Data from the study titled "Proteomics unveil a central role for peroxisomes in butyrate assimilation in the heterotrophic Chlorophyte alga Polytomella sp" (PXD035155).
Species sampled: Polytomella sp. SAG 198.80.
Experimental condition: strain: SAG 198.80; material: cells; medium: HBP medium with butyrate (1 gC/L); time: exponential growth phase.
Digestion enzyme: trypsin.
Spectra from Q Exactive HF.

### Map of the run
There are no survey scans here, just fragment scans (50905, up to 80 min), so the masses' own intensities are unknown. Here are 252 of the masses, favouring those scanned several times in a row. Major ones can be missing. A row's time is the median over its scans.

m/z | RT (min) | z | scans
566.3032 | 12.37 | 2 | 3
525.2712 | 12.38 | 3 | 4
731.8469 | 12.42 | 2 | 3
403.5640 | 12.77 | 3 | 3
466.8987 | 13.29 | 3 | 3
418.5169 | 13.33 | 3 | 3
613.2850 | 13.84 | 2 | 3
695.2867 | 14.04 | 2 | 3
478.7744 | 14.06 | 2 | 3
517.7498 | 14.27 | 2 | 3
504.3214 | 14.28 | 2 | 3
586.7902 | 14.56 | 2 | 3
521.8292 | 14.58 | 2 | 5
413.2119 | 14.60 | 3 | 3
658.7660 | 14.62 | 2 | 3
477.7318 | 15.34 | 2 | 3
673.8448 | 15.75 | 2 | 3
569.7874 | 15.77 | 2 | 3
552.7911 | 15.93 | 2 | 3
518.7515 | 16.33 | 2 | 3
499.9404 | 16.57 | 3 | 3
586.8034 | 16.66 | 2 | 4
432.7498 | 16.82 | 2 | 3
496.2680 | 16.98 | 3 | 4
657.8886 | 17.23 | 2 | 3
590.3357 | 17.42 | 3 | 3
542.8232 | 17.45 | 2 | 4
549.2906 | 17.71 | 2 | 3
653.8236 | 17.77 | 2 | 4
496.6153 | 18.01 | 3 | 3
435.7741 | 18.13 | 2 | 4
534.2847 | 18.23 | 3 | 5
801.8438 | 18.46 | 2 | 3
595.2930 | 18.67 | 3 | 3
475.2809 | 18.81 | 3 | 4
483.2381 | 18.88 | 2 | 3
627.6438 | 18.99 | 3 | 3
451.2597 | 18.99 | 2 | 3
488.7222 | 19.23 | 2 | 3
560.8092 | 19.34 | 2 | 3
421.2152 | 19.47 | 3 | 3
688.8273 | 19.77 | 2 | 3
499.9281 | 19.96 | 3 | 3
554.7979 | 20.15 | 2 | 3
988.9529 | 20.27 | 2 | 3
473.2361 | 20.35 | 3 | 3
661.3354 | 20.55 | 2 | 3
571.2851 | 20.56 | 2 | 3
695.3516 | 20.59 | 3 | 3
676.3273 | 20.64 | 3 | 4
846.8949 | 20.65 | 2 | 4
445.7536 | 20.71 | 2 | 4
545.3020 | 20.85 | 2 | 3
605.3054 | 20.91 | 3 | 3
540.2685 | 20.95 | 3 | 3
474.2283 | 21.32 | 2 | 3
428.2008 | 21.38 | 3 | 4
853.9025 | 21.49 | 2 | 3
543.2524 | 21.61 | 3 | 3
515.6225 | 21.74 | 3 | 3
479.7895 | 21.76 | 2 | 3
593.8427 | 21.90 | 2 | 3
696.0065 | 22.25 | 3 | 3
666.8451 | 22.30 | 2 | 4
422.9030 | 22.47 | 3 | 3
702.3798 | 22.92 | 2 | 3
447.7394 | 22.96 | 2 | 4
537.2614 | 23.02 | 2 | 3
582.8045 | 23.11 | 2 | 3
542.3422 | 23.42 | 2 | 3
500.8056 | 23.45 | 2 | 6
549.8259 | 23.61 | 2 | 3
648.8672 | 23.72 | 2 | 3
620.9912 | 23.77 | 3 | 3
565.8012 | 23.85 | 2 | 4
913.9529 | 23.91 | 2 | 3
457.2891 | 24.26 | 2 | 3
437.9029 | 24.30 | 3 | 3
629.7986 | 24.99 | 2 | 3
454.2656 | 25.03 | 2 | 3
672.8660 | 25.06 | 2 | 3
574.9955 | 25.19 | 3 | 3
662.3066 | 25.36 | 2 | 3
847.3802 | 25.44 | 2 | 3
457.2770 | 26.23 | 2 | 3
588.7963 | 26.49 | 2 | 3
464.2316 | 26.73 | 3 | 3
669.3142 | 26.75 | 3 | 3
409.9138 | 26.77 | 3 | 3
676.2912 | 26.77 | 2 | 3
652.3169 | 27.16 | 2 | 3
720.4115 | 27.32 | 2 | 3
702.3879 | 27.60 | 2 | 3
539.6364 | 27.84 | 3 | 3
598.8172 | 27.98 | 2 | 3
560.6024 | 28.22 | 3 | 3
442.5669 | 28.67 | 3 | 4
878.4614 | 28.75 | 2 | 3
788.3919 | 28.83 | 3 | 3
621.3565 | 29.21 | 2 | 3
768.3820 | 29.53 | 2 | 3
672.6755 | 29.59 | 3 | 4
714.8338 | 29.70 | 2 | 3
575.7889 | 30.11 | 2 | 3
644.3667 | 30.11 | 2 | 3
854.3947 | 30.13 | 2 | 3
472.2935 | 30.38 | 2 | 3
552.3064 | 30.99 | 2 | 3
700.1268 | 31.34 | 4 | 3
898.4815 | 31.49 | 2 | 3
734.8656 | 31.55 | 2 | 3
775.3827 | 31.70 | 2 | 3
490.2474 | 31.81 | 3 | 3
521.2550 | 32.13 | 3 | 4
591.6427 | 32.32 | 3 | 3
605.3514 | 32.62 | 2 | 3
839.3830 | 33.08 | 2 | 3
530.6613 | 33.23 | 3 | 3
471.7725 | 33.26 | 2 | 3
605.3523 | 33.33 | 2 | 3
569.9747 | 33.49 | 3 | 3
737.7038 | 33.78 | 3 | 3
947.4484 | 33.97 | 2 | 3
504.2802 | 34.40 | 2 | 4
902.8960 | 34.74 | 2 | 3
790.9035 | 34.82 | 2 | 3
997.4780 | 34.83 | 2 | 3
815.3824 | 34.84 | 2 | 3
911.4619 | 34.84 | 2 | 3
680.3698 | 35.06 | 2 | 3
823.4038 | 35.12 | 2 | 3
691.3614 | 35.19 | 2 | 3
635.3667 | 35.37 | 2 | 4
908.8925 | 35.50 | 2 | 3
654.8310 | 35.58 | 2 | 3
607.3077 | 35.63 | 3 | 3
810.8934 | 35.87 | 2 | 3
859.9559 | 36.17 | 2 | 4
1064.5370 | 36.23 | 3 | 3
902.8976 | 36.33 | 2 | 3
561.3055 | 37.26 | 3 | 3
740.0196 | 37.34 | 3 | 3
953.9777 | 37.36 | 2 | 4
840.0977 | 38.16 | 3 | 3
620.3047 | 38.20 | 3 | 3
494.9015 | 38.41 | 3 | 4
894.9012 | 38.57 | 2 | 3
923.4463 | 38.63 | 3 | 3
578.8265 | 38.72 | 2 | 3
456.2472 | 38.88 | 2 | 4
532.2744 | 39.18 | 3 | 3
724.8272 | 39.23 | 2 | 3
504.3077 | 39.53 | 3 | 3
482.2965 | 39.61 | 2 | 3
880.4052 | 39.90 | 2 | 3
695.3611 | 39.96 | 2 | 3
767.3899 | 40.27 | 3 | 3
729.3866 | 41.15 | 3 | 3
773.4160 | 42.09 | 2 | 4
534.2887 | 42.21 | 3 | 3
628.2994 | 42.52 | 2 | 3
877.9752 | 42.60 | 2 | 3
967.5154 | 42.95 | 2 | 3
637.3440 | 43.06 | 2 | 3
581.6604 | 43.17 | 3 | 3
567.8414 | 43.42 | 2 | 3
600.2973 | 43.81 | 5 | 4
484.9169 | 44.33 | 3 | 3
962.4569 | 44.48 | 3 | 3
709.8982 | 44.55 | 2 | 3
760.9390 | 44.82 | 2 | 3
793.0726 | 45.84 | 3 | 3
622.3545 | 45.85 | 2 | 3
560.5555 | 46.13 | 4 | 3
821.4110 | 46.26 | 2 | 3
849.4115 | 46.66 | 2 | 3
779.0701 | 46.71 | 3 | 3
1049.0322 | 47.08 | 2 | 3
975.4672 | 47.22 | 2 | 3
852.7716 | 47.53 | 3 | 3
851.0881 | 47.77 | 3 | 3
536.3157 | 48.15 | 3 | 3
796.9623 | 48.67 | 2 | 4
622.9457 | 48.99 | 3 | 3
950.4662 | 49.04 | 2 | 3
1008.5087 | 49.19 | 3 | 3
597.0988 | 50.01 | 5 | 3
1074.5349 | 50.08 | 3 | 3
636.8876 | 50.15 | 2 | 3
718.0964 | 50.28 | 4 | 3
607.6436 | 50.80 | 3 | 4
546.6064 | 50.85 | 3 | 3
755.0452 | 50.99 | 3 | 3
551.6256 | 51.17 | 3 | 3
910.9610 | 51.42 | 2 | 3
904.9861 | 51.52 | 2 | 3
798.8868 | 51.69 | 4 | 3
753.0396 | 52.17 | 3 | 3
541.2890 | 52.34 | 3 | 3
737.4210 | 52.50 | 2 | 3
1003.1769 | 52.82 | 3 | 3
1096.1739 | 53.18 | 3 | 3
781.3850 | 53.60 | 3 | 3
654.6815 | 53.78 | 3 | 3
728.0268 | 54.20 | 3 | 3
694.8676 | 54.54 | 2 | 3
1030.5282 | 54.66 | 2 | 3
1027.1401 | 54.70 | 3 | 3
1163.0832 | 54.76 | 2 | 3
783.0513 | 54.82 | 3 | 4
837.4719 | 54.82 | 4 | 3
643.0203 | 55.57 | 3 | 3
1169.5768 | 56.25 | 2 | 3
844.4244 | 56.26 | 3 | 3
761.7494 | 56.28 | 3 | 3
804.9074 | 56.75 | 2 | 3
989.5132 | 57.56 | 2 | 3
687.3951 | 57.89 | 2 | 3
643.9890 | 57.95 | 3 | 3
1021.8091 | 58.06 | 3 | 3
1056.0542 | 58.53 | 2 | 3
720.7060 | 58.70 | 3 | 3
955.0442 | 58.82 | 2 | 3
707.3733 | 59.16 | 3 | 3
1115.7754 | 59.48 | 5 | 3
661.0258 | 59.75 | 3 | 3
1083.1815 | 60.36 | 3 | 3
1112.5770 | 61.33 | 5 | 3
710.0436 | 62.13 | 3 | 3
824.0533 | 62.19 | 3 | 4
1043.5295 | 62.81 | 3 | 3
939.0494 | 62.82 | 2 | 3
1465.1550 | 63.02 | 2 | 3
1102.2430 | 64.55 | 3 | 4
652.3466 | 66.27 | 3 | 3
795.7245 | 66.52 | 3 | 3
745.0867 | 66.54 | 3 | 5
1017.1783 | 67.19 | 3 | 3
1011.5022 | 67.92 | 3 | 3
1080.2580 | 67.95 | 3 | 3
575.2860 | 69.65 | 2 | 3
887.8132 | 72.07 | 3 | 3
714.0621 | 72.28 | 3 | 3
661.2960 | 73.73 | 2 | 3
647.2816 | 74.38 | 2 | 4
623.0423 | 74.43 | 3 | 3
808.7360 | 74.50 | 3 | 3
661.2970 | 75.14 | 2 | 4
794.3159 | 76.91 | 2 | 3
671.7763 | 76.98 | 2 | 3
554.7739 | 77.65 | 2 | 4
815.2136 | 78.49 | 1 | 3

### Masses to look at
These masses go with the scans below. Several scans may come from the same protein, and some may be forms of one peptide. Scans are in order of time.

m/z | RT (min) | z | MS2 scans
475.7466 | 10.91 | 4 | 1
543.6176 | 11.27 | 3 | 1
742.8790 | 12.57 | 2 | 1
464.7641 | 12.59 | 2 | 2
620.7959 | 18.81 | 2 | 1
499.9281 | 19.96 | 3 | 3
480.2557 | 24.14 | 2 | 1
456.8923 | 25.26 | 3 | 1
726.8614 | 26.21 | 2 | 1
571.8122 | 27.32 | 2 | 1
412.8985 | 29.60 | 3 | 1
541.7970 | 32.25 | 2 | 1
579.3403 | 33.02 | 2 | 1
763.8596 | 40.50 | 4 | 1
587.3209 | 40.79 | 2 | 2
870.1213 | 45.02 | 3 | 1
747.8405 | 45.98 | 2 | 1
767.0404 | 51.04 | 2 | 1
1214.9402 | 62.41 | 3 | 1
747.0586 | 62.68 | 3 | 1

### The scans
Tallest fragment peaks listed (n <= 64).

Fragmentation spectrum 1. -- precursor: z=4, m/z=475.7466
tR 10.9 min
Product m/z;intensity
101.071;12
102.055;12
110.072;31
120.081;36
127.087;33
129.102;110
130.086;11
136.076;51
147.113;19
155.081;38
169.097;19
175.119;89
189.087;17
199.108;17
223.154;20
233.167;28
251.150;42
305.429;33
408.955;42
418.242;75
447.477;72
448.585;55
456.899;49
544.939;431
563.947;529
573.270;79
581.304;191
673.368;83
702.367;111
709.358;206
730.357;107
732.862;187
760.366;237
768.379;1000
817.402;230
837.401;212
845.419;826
Proposed peptide: LPGPASRPEGTQQYKDR - 99%
Interpreted peaks:
mz,ion
101.071,imm(Q)
102.055,imm(E)
127.087,internal-PG-CO
136.076,imm(Y)
155.081,internal-PG
169.097,internal-PA
175.119,y1
408.955,y14^4+
418.242,y3
447.477,y16^4+
544.939,y14^3+
563.947,y15^3+
581.304,y4
709.358,y5
732.862,y12^2+
768.379,y13^2+
845.419,y15^2+

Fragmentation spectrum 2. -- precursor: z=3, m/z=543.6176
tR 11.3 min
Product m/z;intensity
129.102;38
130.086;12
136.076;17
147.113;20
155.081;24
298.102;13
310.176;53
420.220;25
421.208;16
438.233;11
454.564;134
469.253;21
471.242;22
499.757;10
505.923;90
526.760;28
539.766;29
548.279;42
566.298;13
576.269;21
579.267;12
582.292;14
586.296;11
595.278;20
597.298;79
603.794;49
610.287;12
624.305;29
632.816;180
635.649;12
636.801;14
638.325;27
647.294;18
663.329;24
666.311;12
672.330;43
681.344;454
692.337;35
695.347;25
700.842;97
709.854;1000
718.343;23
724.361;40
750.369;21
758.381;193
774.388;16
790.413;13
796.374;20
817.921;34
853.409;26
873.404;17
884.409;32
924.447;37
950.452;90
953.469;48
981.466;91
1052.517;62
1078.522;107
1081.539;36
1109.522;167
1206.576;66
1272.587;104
Compared with scan 1, the neutral mass is about 271.13 Da lighter. Moved by the same mass, divided by the ion's charge: that scan's y3 to 147.113 (y1 here), y4 to 310.176 (y2 here), y5 to 438.233 (y3 here), y12^2+ to 597.298 (y10^2+ here), y13^2+ to 632.816 (y11^2+ here).
Proposed peptide: LPGPASRPEGTQQYK - 99%
Interpreted peaks:
mz,ion
129.102,y1-H2O
130.086,y1-NH3
136.076,imm(Y)
147.113,y1
155.081,internal-PG
310.176,y2
420.220,y3-H2O
421.208,y3-NH3
438.233,y3
454.564,y12^3+
505.923,y14^3+
548.279,y4-H2O
566.298,y4
597.298,y10^2+
624.305,y11-NH3^2+
632.816,y11^2+
638.325,internal-PASRPE
681.344,y12^2+
700.842,y13-H2O^2+
709.854,y13^2+
724.361,y6
758.381,y14^2+
853.409,y7
950.452,y8

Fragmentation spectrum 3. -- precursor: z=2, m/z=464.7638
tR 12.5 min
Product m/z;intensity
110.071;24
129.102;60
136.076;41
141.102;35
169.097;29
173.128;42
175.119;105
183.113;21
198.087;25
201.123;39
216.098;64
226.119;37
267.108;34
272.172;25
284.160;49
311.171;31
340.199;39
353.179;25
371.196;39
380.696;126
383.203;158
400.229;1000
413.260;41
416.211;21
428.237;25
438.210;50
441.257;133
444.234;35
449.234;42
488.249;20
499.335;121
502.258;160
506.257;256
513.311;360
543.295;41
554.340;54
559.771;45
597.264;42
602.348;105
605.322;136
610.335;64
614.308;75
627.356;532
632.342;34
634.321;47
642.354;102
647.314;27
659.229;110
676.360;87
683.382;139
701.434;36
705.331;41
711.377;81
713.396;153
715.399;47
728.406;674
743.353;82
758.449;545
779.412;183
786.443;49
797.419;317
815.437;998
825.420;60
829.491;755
Proposed peptide: LSTNLPAGR - 99%
Interpreted peaks:
mz,ion
141.102,internal-PA-CO
169.097,internal-PA
173.128,a2
175.119,y1
183.113,b2-H2O
198.087,internal-TN-H2O
201.123,b2
216.098,internal-TN
226.119,internal-PAG
284.160,b3-H2O
383.203,y4-NH3
400.229,y4
416.211,b4
513.311,y5
610.335,y6-NH3
627.356,y6
711.377,y7-NH3
728.406,y7
797.419,y8-H2O
815.437,y8

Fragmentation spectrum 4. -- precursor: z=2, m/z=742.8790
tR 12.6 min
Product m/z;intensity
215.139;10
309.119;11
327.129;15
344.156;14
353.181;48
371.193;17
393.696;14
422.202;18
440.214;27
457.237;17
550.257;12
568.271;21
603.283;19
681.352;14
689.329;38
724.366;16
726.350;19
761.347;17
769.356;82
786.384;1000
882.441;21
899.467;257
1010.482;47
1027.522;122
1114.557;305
Proposed peptide: ELQSQLPGQNNTR - 90%
Interpreted peaks:
mz,ion
215.139,a2
344.156,internal-QSQ
353.181,b3-H2O
371.193,b3
393.696,y7^2+
440.214,b4-H2O
457.237,internal-LQSQ
568.271,b5-H2O
681.352,b6-H2O
689.329,y6
769.356,y7-NH3
786.384,y7
882.441,y8-NH3
899.467,y8
1027.522,y9
1114.557,y10

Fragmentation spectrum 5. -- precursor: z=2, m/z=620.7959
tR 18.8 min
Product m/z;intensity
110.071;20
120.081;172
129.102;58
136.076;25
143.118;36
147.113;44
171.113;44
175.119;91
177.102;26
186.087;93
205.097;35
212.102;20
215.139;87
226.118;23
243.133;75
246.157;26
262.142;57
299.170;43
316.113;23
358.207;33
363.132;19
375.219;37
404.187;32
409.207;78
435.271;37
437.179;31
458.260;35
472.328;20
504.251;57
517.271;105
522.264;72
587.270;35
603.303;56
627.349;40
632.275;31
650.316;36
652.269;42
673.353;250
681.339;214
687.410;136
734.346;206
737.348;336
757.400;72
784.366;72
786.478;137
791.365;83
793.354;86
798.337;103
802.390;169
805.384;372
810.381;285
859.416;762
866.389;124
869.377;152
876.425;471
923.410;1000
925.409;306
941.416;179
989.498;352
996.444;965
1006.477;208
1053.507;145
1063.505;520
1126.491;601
Proposed peptide: LGFGESQM[Oxidation]LDK - 99%
Interpreted peaks:
mz,ion
120.081,imm(F)
129.102,y1-H2O
143.118,a2
147.113,y1
171.113,b2
262.142,y2
375.219,y3
458.260,y4-CH4SO
504.251,b5
522.264,y4
650.316,y5
673.353,y6-CH4SO
737.348,y6
802.390,y7-CH4SO
859.416,y8-CH4SO
866.389,y7
923.410,y8
1006.477,y9-CH4SO
1063.505,y10-CH4SO

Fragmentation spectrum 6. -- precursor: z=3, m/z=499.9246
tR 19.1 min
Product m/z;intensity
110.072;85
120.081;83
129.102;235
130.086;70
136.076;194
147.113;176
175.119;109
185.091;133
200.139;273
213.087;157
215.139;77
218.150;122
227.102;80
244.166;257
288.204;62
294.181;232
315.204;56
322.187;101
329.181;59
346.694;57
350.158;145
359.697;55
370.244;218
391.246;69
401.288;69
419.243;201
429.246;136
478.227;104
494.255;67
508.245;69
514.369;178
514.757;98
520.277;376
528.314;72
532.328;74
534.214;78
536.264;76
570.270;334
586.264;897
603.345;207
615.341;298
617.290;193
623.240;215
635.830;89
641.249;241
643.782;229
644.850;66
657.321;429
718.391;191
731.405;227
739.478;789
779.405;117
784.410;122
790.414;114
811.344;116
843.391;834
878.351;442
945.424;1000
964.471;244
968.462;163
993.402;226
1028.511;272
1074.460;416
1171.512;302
Proposed peptide: NLIEGKGEYFEAK - 99%
Interpreted peaks:
mz,ion
120.081,imm(F)
129.102,y1-H2O
130.086,y1-NH3
136.076,imm(Y)
147.113,y1
200.139,a2
218.150,y2
329.181,y3-H2O
478.227,internal-KGEY
494.255,y4
514.757,y9^2+
570.270,y10-H2O^2+
635.830,y11^2+
657.321,y5
843.391,y7
1028.511,y9

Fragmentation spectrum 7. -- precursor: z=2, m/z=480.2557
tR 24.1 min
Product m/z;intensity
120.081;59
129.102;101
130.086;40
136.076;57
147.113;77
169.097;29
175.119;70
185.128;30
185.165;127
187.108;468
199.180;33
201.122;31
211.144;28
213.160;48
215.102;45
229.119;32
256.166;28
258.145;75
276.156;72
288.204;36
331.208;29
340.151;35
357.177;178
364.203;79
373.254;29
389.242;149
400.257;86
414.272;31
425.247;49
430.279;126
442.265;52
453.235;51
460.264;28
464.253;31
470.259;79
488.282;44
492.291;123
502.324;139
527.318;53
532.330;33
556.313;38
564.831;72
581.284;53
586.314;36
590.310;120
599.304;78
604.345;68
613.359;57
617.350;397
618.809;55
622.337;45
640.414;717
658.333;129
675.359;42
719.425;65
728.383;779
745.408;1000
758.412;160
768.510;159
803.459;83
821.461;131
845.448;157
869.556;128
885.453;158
Proposed peptide: DVQDLLEK - 99%
Interpreted peaks:
mz,ion
129.102,y1-H2O
130.086,y1-NH3
147.113,y1
187.108,a2
201.122,internal-DL-CO
215.102,b2
229.119,internal-DL
258.145,y2-H2O
276.156,y2
357.177,internal-QDL
364.203,y6-H2O^2+
389.242,y3
470.259,internal-QDLL
502.324,y4
617.350,y5
728.383,y6-NH3
745.408,y6

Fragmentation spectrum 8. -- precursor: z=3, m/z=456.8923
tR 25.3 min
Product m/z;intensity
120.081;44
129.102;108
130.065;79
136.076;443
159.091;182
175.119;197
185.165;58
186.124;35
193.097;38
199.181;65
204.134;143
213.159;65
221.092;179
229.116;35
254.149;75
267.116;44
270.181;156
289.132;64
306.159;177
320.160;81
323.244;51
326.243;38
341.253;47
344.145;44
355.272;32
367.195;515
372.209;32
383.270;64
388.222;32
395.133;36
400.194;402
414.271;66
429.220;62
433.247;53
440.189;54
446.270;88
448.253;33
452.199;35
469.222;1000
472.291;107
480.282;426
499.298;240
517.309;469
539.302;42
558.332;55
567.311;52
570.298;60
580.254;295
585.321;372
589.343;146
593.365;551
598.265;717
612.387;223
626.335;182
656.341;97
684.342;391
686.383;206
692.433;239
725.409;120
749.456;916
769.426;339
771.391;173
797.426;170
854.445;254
Proposed peptide: KLVEDWEYMR - 99%
Interpreted peaks:
mz,ion
136.076,imm(Y)
159.091,imm(W)
175.119,y1
289.132,y2-NH3
306.159,y2
323.244,b3-H2O
341.253,b3
344.145,internal-VED
452.199,y3-NH3
469.222,y3
567.311,b5-H2O
580.254,y4-H2O
585.321,b5
598.265,y4
Probably co-isolated: YGVLLYGK/2 at m/z 456.76, with y2 204.134, b2 221.092, b3 320.160, y3 367.195, y4 480.282, y5 593.365, y6 692.433, y7 749.456

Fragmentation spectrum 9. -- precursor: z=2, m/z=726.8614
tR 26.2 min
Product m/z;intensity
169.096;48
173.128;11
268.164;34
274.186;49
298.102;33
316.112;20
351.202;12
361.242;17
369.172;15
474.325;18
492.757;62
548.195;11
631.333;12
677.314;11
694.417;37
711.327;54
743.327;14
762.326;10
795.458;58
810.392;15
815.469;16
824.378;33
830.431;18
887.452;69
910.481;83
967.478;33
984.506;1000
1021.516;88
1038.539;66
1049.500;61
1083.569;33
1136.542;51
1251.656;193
Proposed peptide: EADVQDTGYLTLK - 99%
Interpreted peaks:
mz,ion
298.102,b3-H2O
316.112,b3
361.242,y3
474.325,y4
795.458,y7
910.481,y8
1021.516,y9-NH3
1038.539,y9

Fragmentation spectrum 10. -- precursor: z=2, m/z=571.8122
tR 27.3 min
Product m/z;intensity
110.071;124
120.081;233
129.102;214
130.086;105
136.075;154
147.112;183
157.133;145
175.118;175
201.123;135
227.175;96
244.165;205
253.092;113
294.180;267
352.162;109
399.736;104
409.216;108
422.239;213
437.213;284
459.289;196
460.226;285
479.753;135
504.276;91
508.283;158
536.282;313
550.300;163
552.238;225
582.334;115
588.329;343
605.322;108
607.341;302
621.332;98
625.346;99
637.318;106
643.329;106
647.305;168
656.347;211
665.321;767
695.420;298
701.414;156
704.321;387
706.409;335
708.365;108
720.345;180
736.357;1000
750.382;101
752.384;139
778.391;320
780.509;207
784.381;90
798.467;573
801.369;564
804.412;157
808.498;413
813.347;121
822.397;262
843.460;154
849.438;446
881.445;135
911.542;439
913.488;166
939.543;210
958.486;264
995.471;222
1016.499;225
Proposed peptide: ALDHVEALFK - 99%
Interpreted peaks:
mz,ion
110.071,imm(H)
120.081,imm(F)
129.102,y1-H2O
130.086,y1-NH3
147.112,y1
157.133,a2
294.180,y2
352.162,internal-DHV
409.216,a4
422.239,y7^2+
437.213,b4
479.753,y8^2+
508.283,a5
536.282,b5
607.341,y5
647.305,b6-H2O
665.321,b6
706.409,y6
708.365,a7
736.357,b7
843.460,y7
849.438,b8
958.486,y8

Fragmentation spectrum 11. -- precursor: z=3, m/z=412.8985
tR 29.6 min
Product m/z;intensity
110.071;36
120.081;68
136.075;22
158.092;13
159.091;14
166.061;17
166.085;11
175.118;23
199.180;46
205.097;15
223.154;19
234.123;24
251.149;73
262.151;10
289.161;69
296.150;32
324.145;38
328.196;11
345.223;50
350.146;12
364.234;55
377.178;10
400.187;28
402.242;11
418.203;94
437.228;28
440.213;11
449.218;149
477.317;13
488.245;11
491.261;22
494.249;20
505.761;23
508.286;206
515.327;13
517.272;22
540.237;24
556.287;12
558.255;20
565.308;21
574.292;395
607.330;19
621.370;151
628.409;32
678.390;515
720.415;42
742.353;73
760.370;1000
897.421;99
Proposed peptide: LLLHWGVEGGR - 99%
Interpreted peaks:
mz,ion
110.071,imm(H)
158.092,y1-NH3
159.091,imm(W)
175.118,y1
199.180,a2
223.154,internal-LH-CO
251.149,internal-LH
289.161,y3
296.150,internal-HW-CO
324.145,internal-HW
364.234,internal-LLH
418.203,y4
437.228,internal-LHW
440.213,y8-H2O^2+
449.218,y8^2+
477.317,b4
494.249,internal-LHWG
505.761,y9^2+
517.272,y5
556.287,y6-H2O
574.292,y6
720.415,b6
742.353,y7-H2O
760.370,y7
897.421,y8

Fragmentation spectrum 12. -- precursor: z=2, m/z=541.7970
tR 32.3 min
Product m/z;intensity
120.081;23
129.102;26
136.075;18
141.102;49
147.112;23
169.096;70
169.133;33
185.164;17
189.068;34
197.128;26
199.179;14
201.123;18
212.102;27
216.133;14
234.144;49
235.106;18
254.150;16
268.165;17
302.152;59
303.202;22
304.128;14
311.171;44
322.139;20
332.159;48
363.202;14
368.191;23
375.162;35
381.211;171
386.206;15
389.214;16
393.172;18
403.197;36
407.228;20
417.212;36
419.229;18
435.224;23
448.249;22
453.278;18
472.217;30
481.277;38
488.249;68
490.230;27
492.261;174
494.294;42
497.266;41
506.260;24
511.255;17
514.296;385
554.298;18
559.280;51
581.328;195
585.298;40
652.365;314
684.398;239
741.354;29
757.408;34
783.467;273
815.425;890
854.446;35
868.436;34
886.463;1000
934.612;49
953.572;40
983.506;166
Proposed peptide: VPAYASIFSK - 99%
Interpreted peaks:
mz,ion
120.081,imm(F)
129.102,y1-H2O
136.075,imm(Y)
141.102,internal-PA-CO
147.112,y1
169.096,internal-PA
169.133,a2
197.128,b2
201.123,internal-SI
216.133,y2-H2O
234.144,y2
235.106,internal-AY
268.165,b3
304.128,internal-YAS-H2O
322.139,internal-YAS
332.159,internal-PAY
363.202,y3-H2O
381.211,y3
403.197,internal-PAYA
419.229,internal-ASIF
435.224,y8-NH3^2+
490.230,internal-PAYAS
492.261,y9^2+
494.294,y4
581.328,y5
652.365,y6
815.425,y7
886.463,y8

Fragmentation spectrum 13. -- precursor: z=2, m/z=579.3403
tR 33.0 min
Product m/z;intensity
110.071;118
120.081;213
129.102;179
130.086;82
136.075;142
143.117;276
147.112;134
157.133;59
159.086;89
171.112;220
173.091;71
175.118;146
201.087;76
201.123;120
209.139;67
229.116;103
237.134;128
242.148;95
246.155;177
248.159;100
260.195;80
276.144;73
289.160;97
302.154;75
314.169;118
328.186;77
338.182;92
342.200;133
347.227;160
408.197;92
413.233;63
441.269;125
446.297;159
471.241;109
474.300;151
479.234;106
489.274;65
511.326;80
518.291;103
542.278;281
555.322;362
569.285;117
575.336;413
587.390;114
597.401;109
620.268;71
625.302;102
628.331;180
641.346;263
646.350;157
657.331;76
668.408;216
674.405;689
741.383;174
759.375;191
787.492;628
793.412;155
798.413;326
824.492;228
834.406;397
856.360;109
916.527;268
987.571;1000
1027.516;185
Proposed peptide: AVAELVEVVTK - 99%
Interpreted peaks:
mz,ion
129.102,y1-H2O
130.086,y1-NH3
143.117,a2
147.112,y1
171.112,b2
242.148,b3
248.159,y2
314.169,internal-AEL
328.186,internal-VEV
342.200,internal-ELV
347.227,y3
441.269,internal-LVEV
446.297,y4
471.241,internal-ELVE
575.336,y5
674.405,y6
787.492,y7
916.527,y8
987.571,y9

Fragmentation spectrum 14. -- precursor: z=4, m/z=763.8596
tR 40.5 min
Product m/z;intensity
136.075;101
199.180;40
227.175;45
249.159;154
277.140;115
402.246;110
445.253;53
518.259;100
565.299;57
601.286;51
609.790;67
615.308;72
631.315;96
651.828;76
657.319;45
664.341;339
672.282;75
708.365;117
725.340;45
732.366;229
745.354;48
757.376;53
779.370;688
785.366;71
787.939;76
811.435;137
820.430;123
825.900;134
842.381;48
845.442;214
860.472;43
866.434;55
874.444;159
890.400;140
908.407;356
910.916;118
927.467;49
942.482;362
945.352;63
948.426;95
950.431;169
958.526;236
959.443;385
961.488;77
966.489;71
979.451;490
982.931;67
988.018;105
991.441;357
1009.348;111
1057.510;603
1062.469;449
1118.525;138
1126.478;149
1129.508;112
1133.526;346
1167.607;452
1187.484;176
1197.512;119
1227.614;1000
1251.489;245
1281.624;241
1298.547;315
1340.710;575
Proposed peptide: LYSNFGLLYPHGHNELAM[Oxidation]AEDFDQVR - 90%
Interpreted peaks:
mz,ion
136.075,imm(Y)
249.159,a2
402.246,y3
664.341,y5
672.282,internal-PHGHNE
779.370,y6
890.400,y7-H2O
908.407,y7
959.443,y17-CH4SO^2+
979.451,y8
982.931,y17-NH3^2+
991.441,y17^2+
1126.478,y9
1129.508,y19^2+
1133.526,y10-CH4SO
1197.512,y10

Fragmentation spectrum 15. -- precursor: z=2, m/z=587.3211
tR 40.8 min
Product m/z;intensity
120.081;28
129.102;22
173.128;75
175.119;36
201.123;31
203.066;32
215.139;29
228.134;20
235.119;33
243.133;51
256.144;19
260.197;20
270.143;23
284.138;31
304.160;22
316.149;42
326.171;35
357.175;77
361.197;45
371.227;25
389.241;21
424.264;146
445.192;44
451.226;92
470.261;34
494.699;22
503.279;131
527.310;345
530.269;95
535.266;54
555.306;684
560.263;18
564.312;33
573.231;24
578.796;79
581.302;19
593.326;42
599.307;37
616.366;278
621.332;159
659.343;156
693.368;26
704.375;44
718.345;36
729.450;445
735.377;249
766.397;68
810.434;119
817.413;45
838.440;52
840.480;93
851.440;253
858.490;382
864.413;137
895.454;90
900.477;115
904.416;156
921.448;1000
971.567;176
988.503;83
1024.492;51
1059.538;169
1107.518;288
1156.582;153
Proposed peptide: SDLEILNELK - 99%
Interpreted peaks:
mz,ion
129.102,y1-H2O
203.066,b2
260.197,y2
316.149,b3
357.175,internal-LNE
371.227,y3-H2O
389.241,y3
445.192,b4
470.261,internal-EILN
503.279,y4
616.366,y5
729.450,y6
840.480,y7-H2O
858.490,y7
971.567,y8

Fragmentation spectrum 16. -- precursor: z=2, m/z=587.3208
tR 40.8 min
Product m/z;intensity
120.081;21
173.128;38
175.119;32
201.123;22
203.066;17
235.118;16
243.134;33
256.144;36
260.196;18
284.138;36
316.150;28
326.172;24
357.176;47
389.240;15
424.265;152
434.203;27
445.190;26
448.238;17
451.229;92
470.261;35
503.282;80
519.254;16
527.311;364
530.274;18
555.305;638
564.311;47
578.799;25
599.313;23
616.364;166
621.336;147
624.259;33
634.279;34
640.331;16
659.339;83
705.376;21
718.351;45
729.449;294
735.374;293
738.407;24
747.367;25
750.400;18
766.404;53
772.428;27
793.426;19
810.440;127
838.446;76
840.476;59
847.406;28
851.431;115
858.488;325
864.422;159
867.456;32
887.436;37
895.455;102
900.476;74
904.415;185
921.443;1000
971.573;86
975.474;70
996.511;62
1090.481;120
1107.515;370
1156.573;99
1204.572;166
The same precursor as scan 15 and at about the same time. Recurring here: that scan's b4, y2, y3, y4, y5, y6, y7 and y8.
Proposed peptide: SDLEILNELK - 99%
Interpreted peaks:
mz,ion
203.066,b2
260.196,y2
316.150,b3
389.240,y3
445.190,b4
503.282,y4
578.799,precursor-NH3^2+
616.364,y5
729.449,y6
840.476,y7-H2O
858.488,y7
971.573,y8

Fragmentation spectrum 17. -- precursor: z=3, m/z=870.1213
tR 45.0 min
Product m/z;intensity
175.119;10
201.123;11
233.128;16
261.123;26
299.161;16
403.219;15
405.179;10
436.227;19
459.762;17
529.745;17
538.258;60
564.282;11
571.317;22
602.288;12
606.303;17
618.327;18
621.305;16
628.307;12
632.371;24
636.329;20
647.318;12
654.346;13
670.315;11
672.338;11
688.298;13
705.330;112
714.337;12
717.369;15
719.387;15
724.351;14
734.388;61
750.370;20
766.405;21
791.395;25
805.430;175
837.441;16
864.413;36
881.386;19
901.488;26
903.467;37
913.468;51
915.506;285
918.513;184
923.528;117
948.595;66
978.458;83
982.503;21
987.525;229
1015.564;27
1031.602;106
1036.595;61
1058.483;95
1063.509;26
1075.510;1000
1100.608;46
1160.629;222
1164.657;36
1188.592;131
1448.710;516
Proposed peptide: GHLQQGLALLEPYLPNNNSSSVTR - 99%
Interpreted peaks:
mz,ion
175.119,y1
201.123,internal-VT
233.128,internal-PY-CO
261.123,internal-PY
403.219,b8^2+
436.227,b4
459.762,b9^2+
529.745,y10-NH3^2+
538.258,y10^2+
564.282,b5
618.327,y6-H2O
621.305,b6
636.329,y6
717.369,b7-NH3
734.388,b7
750.370,y7
805.430,b8
864.413,y8
901.488,b9-NH3
918.513,b9
978.458,y9
1031.602,b10
1058.483,y10-NH3
1075.510,y10
1160.629,b11
1188.592,y11
1448.710,y13

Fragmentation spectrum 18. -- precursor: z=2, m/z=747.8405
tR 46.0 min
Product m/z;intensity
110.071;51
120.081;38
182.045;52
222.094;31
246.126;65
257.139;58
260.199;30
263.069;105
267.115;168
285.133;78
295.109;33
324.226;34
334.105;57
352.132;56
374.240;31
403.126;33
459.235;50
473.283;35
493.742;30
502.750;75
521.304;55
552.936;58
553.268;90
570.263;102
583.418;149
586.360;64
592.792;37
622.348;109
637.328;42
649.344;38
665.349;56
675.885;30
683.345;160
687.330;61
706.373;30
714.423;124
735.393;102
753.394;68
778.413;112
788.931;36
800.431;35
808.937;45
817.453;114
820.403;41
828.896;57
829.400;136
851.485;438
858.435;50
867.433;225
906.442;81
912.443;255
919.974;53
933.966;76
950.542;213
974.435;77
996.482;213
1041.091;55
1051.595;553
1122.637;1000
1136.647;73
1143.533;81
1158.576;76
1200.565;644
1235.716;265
Proposed peptide: MYGFENMTFNIK - 99%
Interpreted peaks:
mz,ion
120.081,imm(F)
260.199,y2
267.115,a2
295.109,b2
352.132,b3
374.240,y3
521.304,y4
622.348,y5
735.393,y6-H2O
753.394,y6
867.433,y7
996.482,y8
1143.533,y9
1200.565,y10

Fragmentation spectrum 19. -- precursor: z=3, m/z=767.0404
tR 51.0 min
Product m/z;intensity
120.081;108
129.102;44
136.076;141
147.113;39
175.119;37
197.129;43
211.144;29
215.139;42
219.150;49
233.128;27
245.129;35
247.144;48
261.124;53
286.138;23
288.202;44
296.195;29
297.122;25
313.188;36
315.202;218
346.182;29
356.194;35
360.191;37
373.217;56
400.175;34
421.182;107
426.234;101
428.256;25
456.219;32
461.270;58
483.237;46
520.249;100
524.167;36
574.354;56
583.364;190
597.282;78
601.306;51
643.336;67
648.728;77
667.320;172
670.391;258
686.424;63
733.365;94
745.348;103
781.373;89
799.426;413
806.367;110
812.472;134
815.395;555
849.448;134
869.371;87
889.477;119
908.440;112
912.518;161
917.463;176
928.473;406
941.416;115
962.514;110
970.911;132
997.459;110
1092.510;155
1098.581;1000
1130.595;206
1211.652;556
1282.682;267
Proposed peptide: SAYSEGGAM[Oxidation]FALGLIFANHGNR - 90%
Interpreted peaks:
mz,ion
120.081,imm(F)
136.076,imm(Y)
175.119,y1
346.182,y3
456.219,y8-NH3^2+
483.237,y4
597.282,y5
815.395,y7
928.473,y8
997.459,b20-NH3^2+
1098.581,y10
1211.652,y11
1282.682,y12

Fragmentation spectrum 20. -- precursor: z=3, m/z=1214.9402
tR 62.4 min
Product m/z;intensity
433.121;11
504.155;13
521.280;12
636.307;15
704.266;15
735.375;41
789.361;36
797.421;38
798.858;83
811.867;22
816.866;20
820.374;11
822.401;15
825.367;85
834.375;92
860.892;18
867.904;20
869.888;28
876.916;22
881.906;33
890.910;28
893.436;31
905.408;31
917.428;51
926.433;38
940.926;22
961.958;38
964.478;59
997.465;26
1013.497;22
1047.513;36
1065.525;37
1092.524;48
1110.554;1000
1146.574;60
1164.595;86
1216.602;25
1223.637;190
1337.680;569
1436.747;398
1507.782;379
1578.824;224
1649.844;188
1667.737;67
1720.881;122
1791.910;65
Proposed peptide: SVSYGGLASPAGSEFGRSVGGIWVLENGSGLDFRGR selected as M+1 - 30%; else GVGLGVALC[Carbamidomethyl]FYGLEEKADAIIDQM[Oxidation]TQDQDPTIR selected as M+3 - 10%
More than one peptide fits the precursor and some of the fragments.
Interpreted peaks (first sequence):
mz,ion
735.375,b8
822.401,b9
964.478,y9
1047.513,b12

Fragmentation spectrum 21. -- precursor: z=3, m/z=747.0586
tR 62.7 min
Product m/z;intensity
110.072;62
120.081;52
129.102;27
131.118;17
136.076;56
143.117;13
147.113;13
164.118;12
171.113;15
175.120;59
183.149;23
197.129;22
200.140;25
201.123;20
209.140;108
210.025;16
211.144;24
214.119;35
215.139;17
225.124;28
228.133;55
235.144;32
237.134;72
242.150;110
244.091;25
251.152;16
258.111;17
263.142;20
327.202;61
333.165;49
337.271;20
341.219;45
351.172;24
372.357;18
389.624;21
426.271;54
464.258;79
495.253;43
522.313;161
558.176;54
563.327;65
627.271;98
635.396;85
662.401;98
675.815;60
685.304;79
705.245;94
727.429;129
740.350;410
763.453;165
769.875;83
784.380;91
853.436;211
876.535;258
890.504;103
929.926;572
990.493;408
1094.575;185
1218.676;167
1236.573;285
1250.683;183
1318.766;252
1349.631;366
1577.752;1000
Proposed peptide: HVNIVVVELMDHLLSSYDR - 99%
Interpreted peaks:
mz,ion
110.072,imm(H)
136.076,imm(Y)
175.120,y1
200.140,internal-NI-CO
201.123,internal-LS
209.140,a2
214.119,internal-VN
228.133,internal-NI
237.134,b2
327.202,internal-VNI
333.165,b3-H2O
351.172,b3
426.271,internal-VNIV
464.258,b4
563.327,b5
627.271,y5
662.401,b6
740.350,y6
853.436,y7
890.504,b8
990.493,y8
1236.573,y10
1349.631,y11
1577.752,y13

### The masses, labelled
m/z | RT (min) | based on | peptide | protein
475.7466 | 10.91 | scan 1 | LPGPASRPEGTQQYKDR | Alpha-glucan water dikinase-like N-terminal Ig-like domain-containing protein (A0A7S0UXU7)
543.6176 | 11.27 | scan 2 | LPGPASRPEGTQQYK | Alpha-glucan water dikinase-like N-terminal Ig-like domain-containing protein (A0A7S0UXU7)
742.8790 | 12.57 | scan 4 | ELQSQLPGQNNTR | NADH:ubiquinone reductase (non-electrogenic) (A0A7S0YPJ5)
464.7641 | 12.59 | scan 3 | LSTNLPAGR | Alpha-glucan water dikinase-like N-terminal Ig-like domain-containing protein (A0A7S0UXU7)
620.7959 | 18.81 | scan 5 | LGFGESQM[Oxidation]LDK | V-type proton ATPase subunit (A0A7S0VQI3)
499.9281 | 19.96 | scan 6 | NLIEGKGEYFEAK | NADH:ubiquinone reductase (non-electrogenic) (A0A7S0YPJ5)
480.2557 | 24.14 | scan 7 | DVQDLLEK | V-type proton ATPase subunit (A0A7S0VQI3)
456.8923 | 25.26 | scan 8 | KLVEDWEYMR | V-type proton ATPase subunit (A0A7S0VQI3)
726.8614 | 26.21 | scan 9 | EADVQDTGYLTLK | NADH:ubiquinone reductase (non-electrogenic) (A0A7S0YPJ5)
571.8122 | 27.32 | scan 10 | ALDHVEALFK | NADH:ubiquinone reductase (non-electrogenic) (A0A7S0YPJ5)
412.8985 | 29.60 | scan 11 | LLLHWGVEGGR | Alpha-glucan water dikinase-like N-terminal Ig-like domain-containing protein (A0A7S0UXU7)
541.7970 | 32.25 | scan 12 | VPAYASIFSK | V-type proton ATPase subunit (A0A7S0VQI3)
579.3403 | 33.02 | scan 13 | AVAELVEVVTK | NADH:ubiquinone reductase (non-electrogenic) (A0A7S0YPJ5)
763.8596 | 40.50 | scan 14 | LYSNFGLLYPHGHNELAM[Oxidation]AEDFDQVR | V-type proton ATPase subunit (A0A7S0VQI3)
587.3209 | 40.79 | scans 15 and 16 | SDLEILNELK | 26S proteasome regulatory subunit RPN2 C-terminal domain-containing protein (A0A7S0UZK3)
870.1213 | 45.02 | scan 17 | GHLQQGLALLEPYLPNNNSSSVTR | 26S proteasome regulatory subunit RPN2 C-terminal domain-containing protein (A0A7S0UZK3)
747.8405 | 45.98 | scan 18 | MYGFENMTFNIK | V-type proton ATPase subunit (A0A7S0VQI3)
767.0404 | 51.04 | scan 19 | SAYSEGGAM[Oxidation]FALGLIFANHGNR | 26S proteasome regulatory subunit RPN2 C-terminal domain-containing protein (A0A7S0UZK3)
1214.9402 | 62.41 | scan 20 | SVSYGGLASPAGSEFGRSVGGIWVLENGSGLDFRGR selected as M+1 (only a guess) | -
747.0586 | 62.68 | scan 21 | HVNIVVVELMDHLLSSYDR | NADH:ubiquinone reductase (non-electrogenic) (A0A7S0YPJ5)

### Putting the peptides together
- Scans 1, 2, 3 and 11: 4 peptides of Alpha-glucan water dikinase-like N-terminal Ig-like domain-containing protein (PPAR00522_LOCUS11356, A0A7S0UXU7, Polytomella parva). These scans cover residues 113-132 and 140-156 of its 326 residues.
- Scans 4, 6, 9, 10, 13 and 21: 6 peptides of NADH:ubiquinone reductase (non-electrogenic) (PPAR00522_LOCUS18715, A0A7S0YPJ5, Polytomella parva). These scans cover residues 63-73, 155-167, 293-311, 373-385 and 416-438 of its 610 residues.
- Scans 5, 7, 8, 12, 14 and 18: 6 peptides of V-type proton ATPase subunit (PPAR00522_LOCUS22465, A0A7S0VQI3, Polytomella parva). These scans cover residues 8-19, 84-93, 128-135, 247-272 and 278-298 of its 322 residues.
- Scans 15, 16, 17 and 19: 3 peptides of 26S proteasome regulatory subunit RPN2 C-terminal domain-containing protein (PPAR00522_LOCUS12300, A0A7S0UZK3, Polytomella parva). These scans cover residues 265-274 and 333-378 of its 793 residues.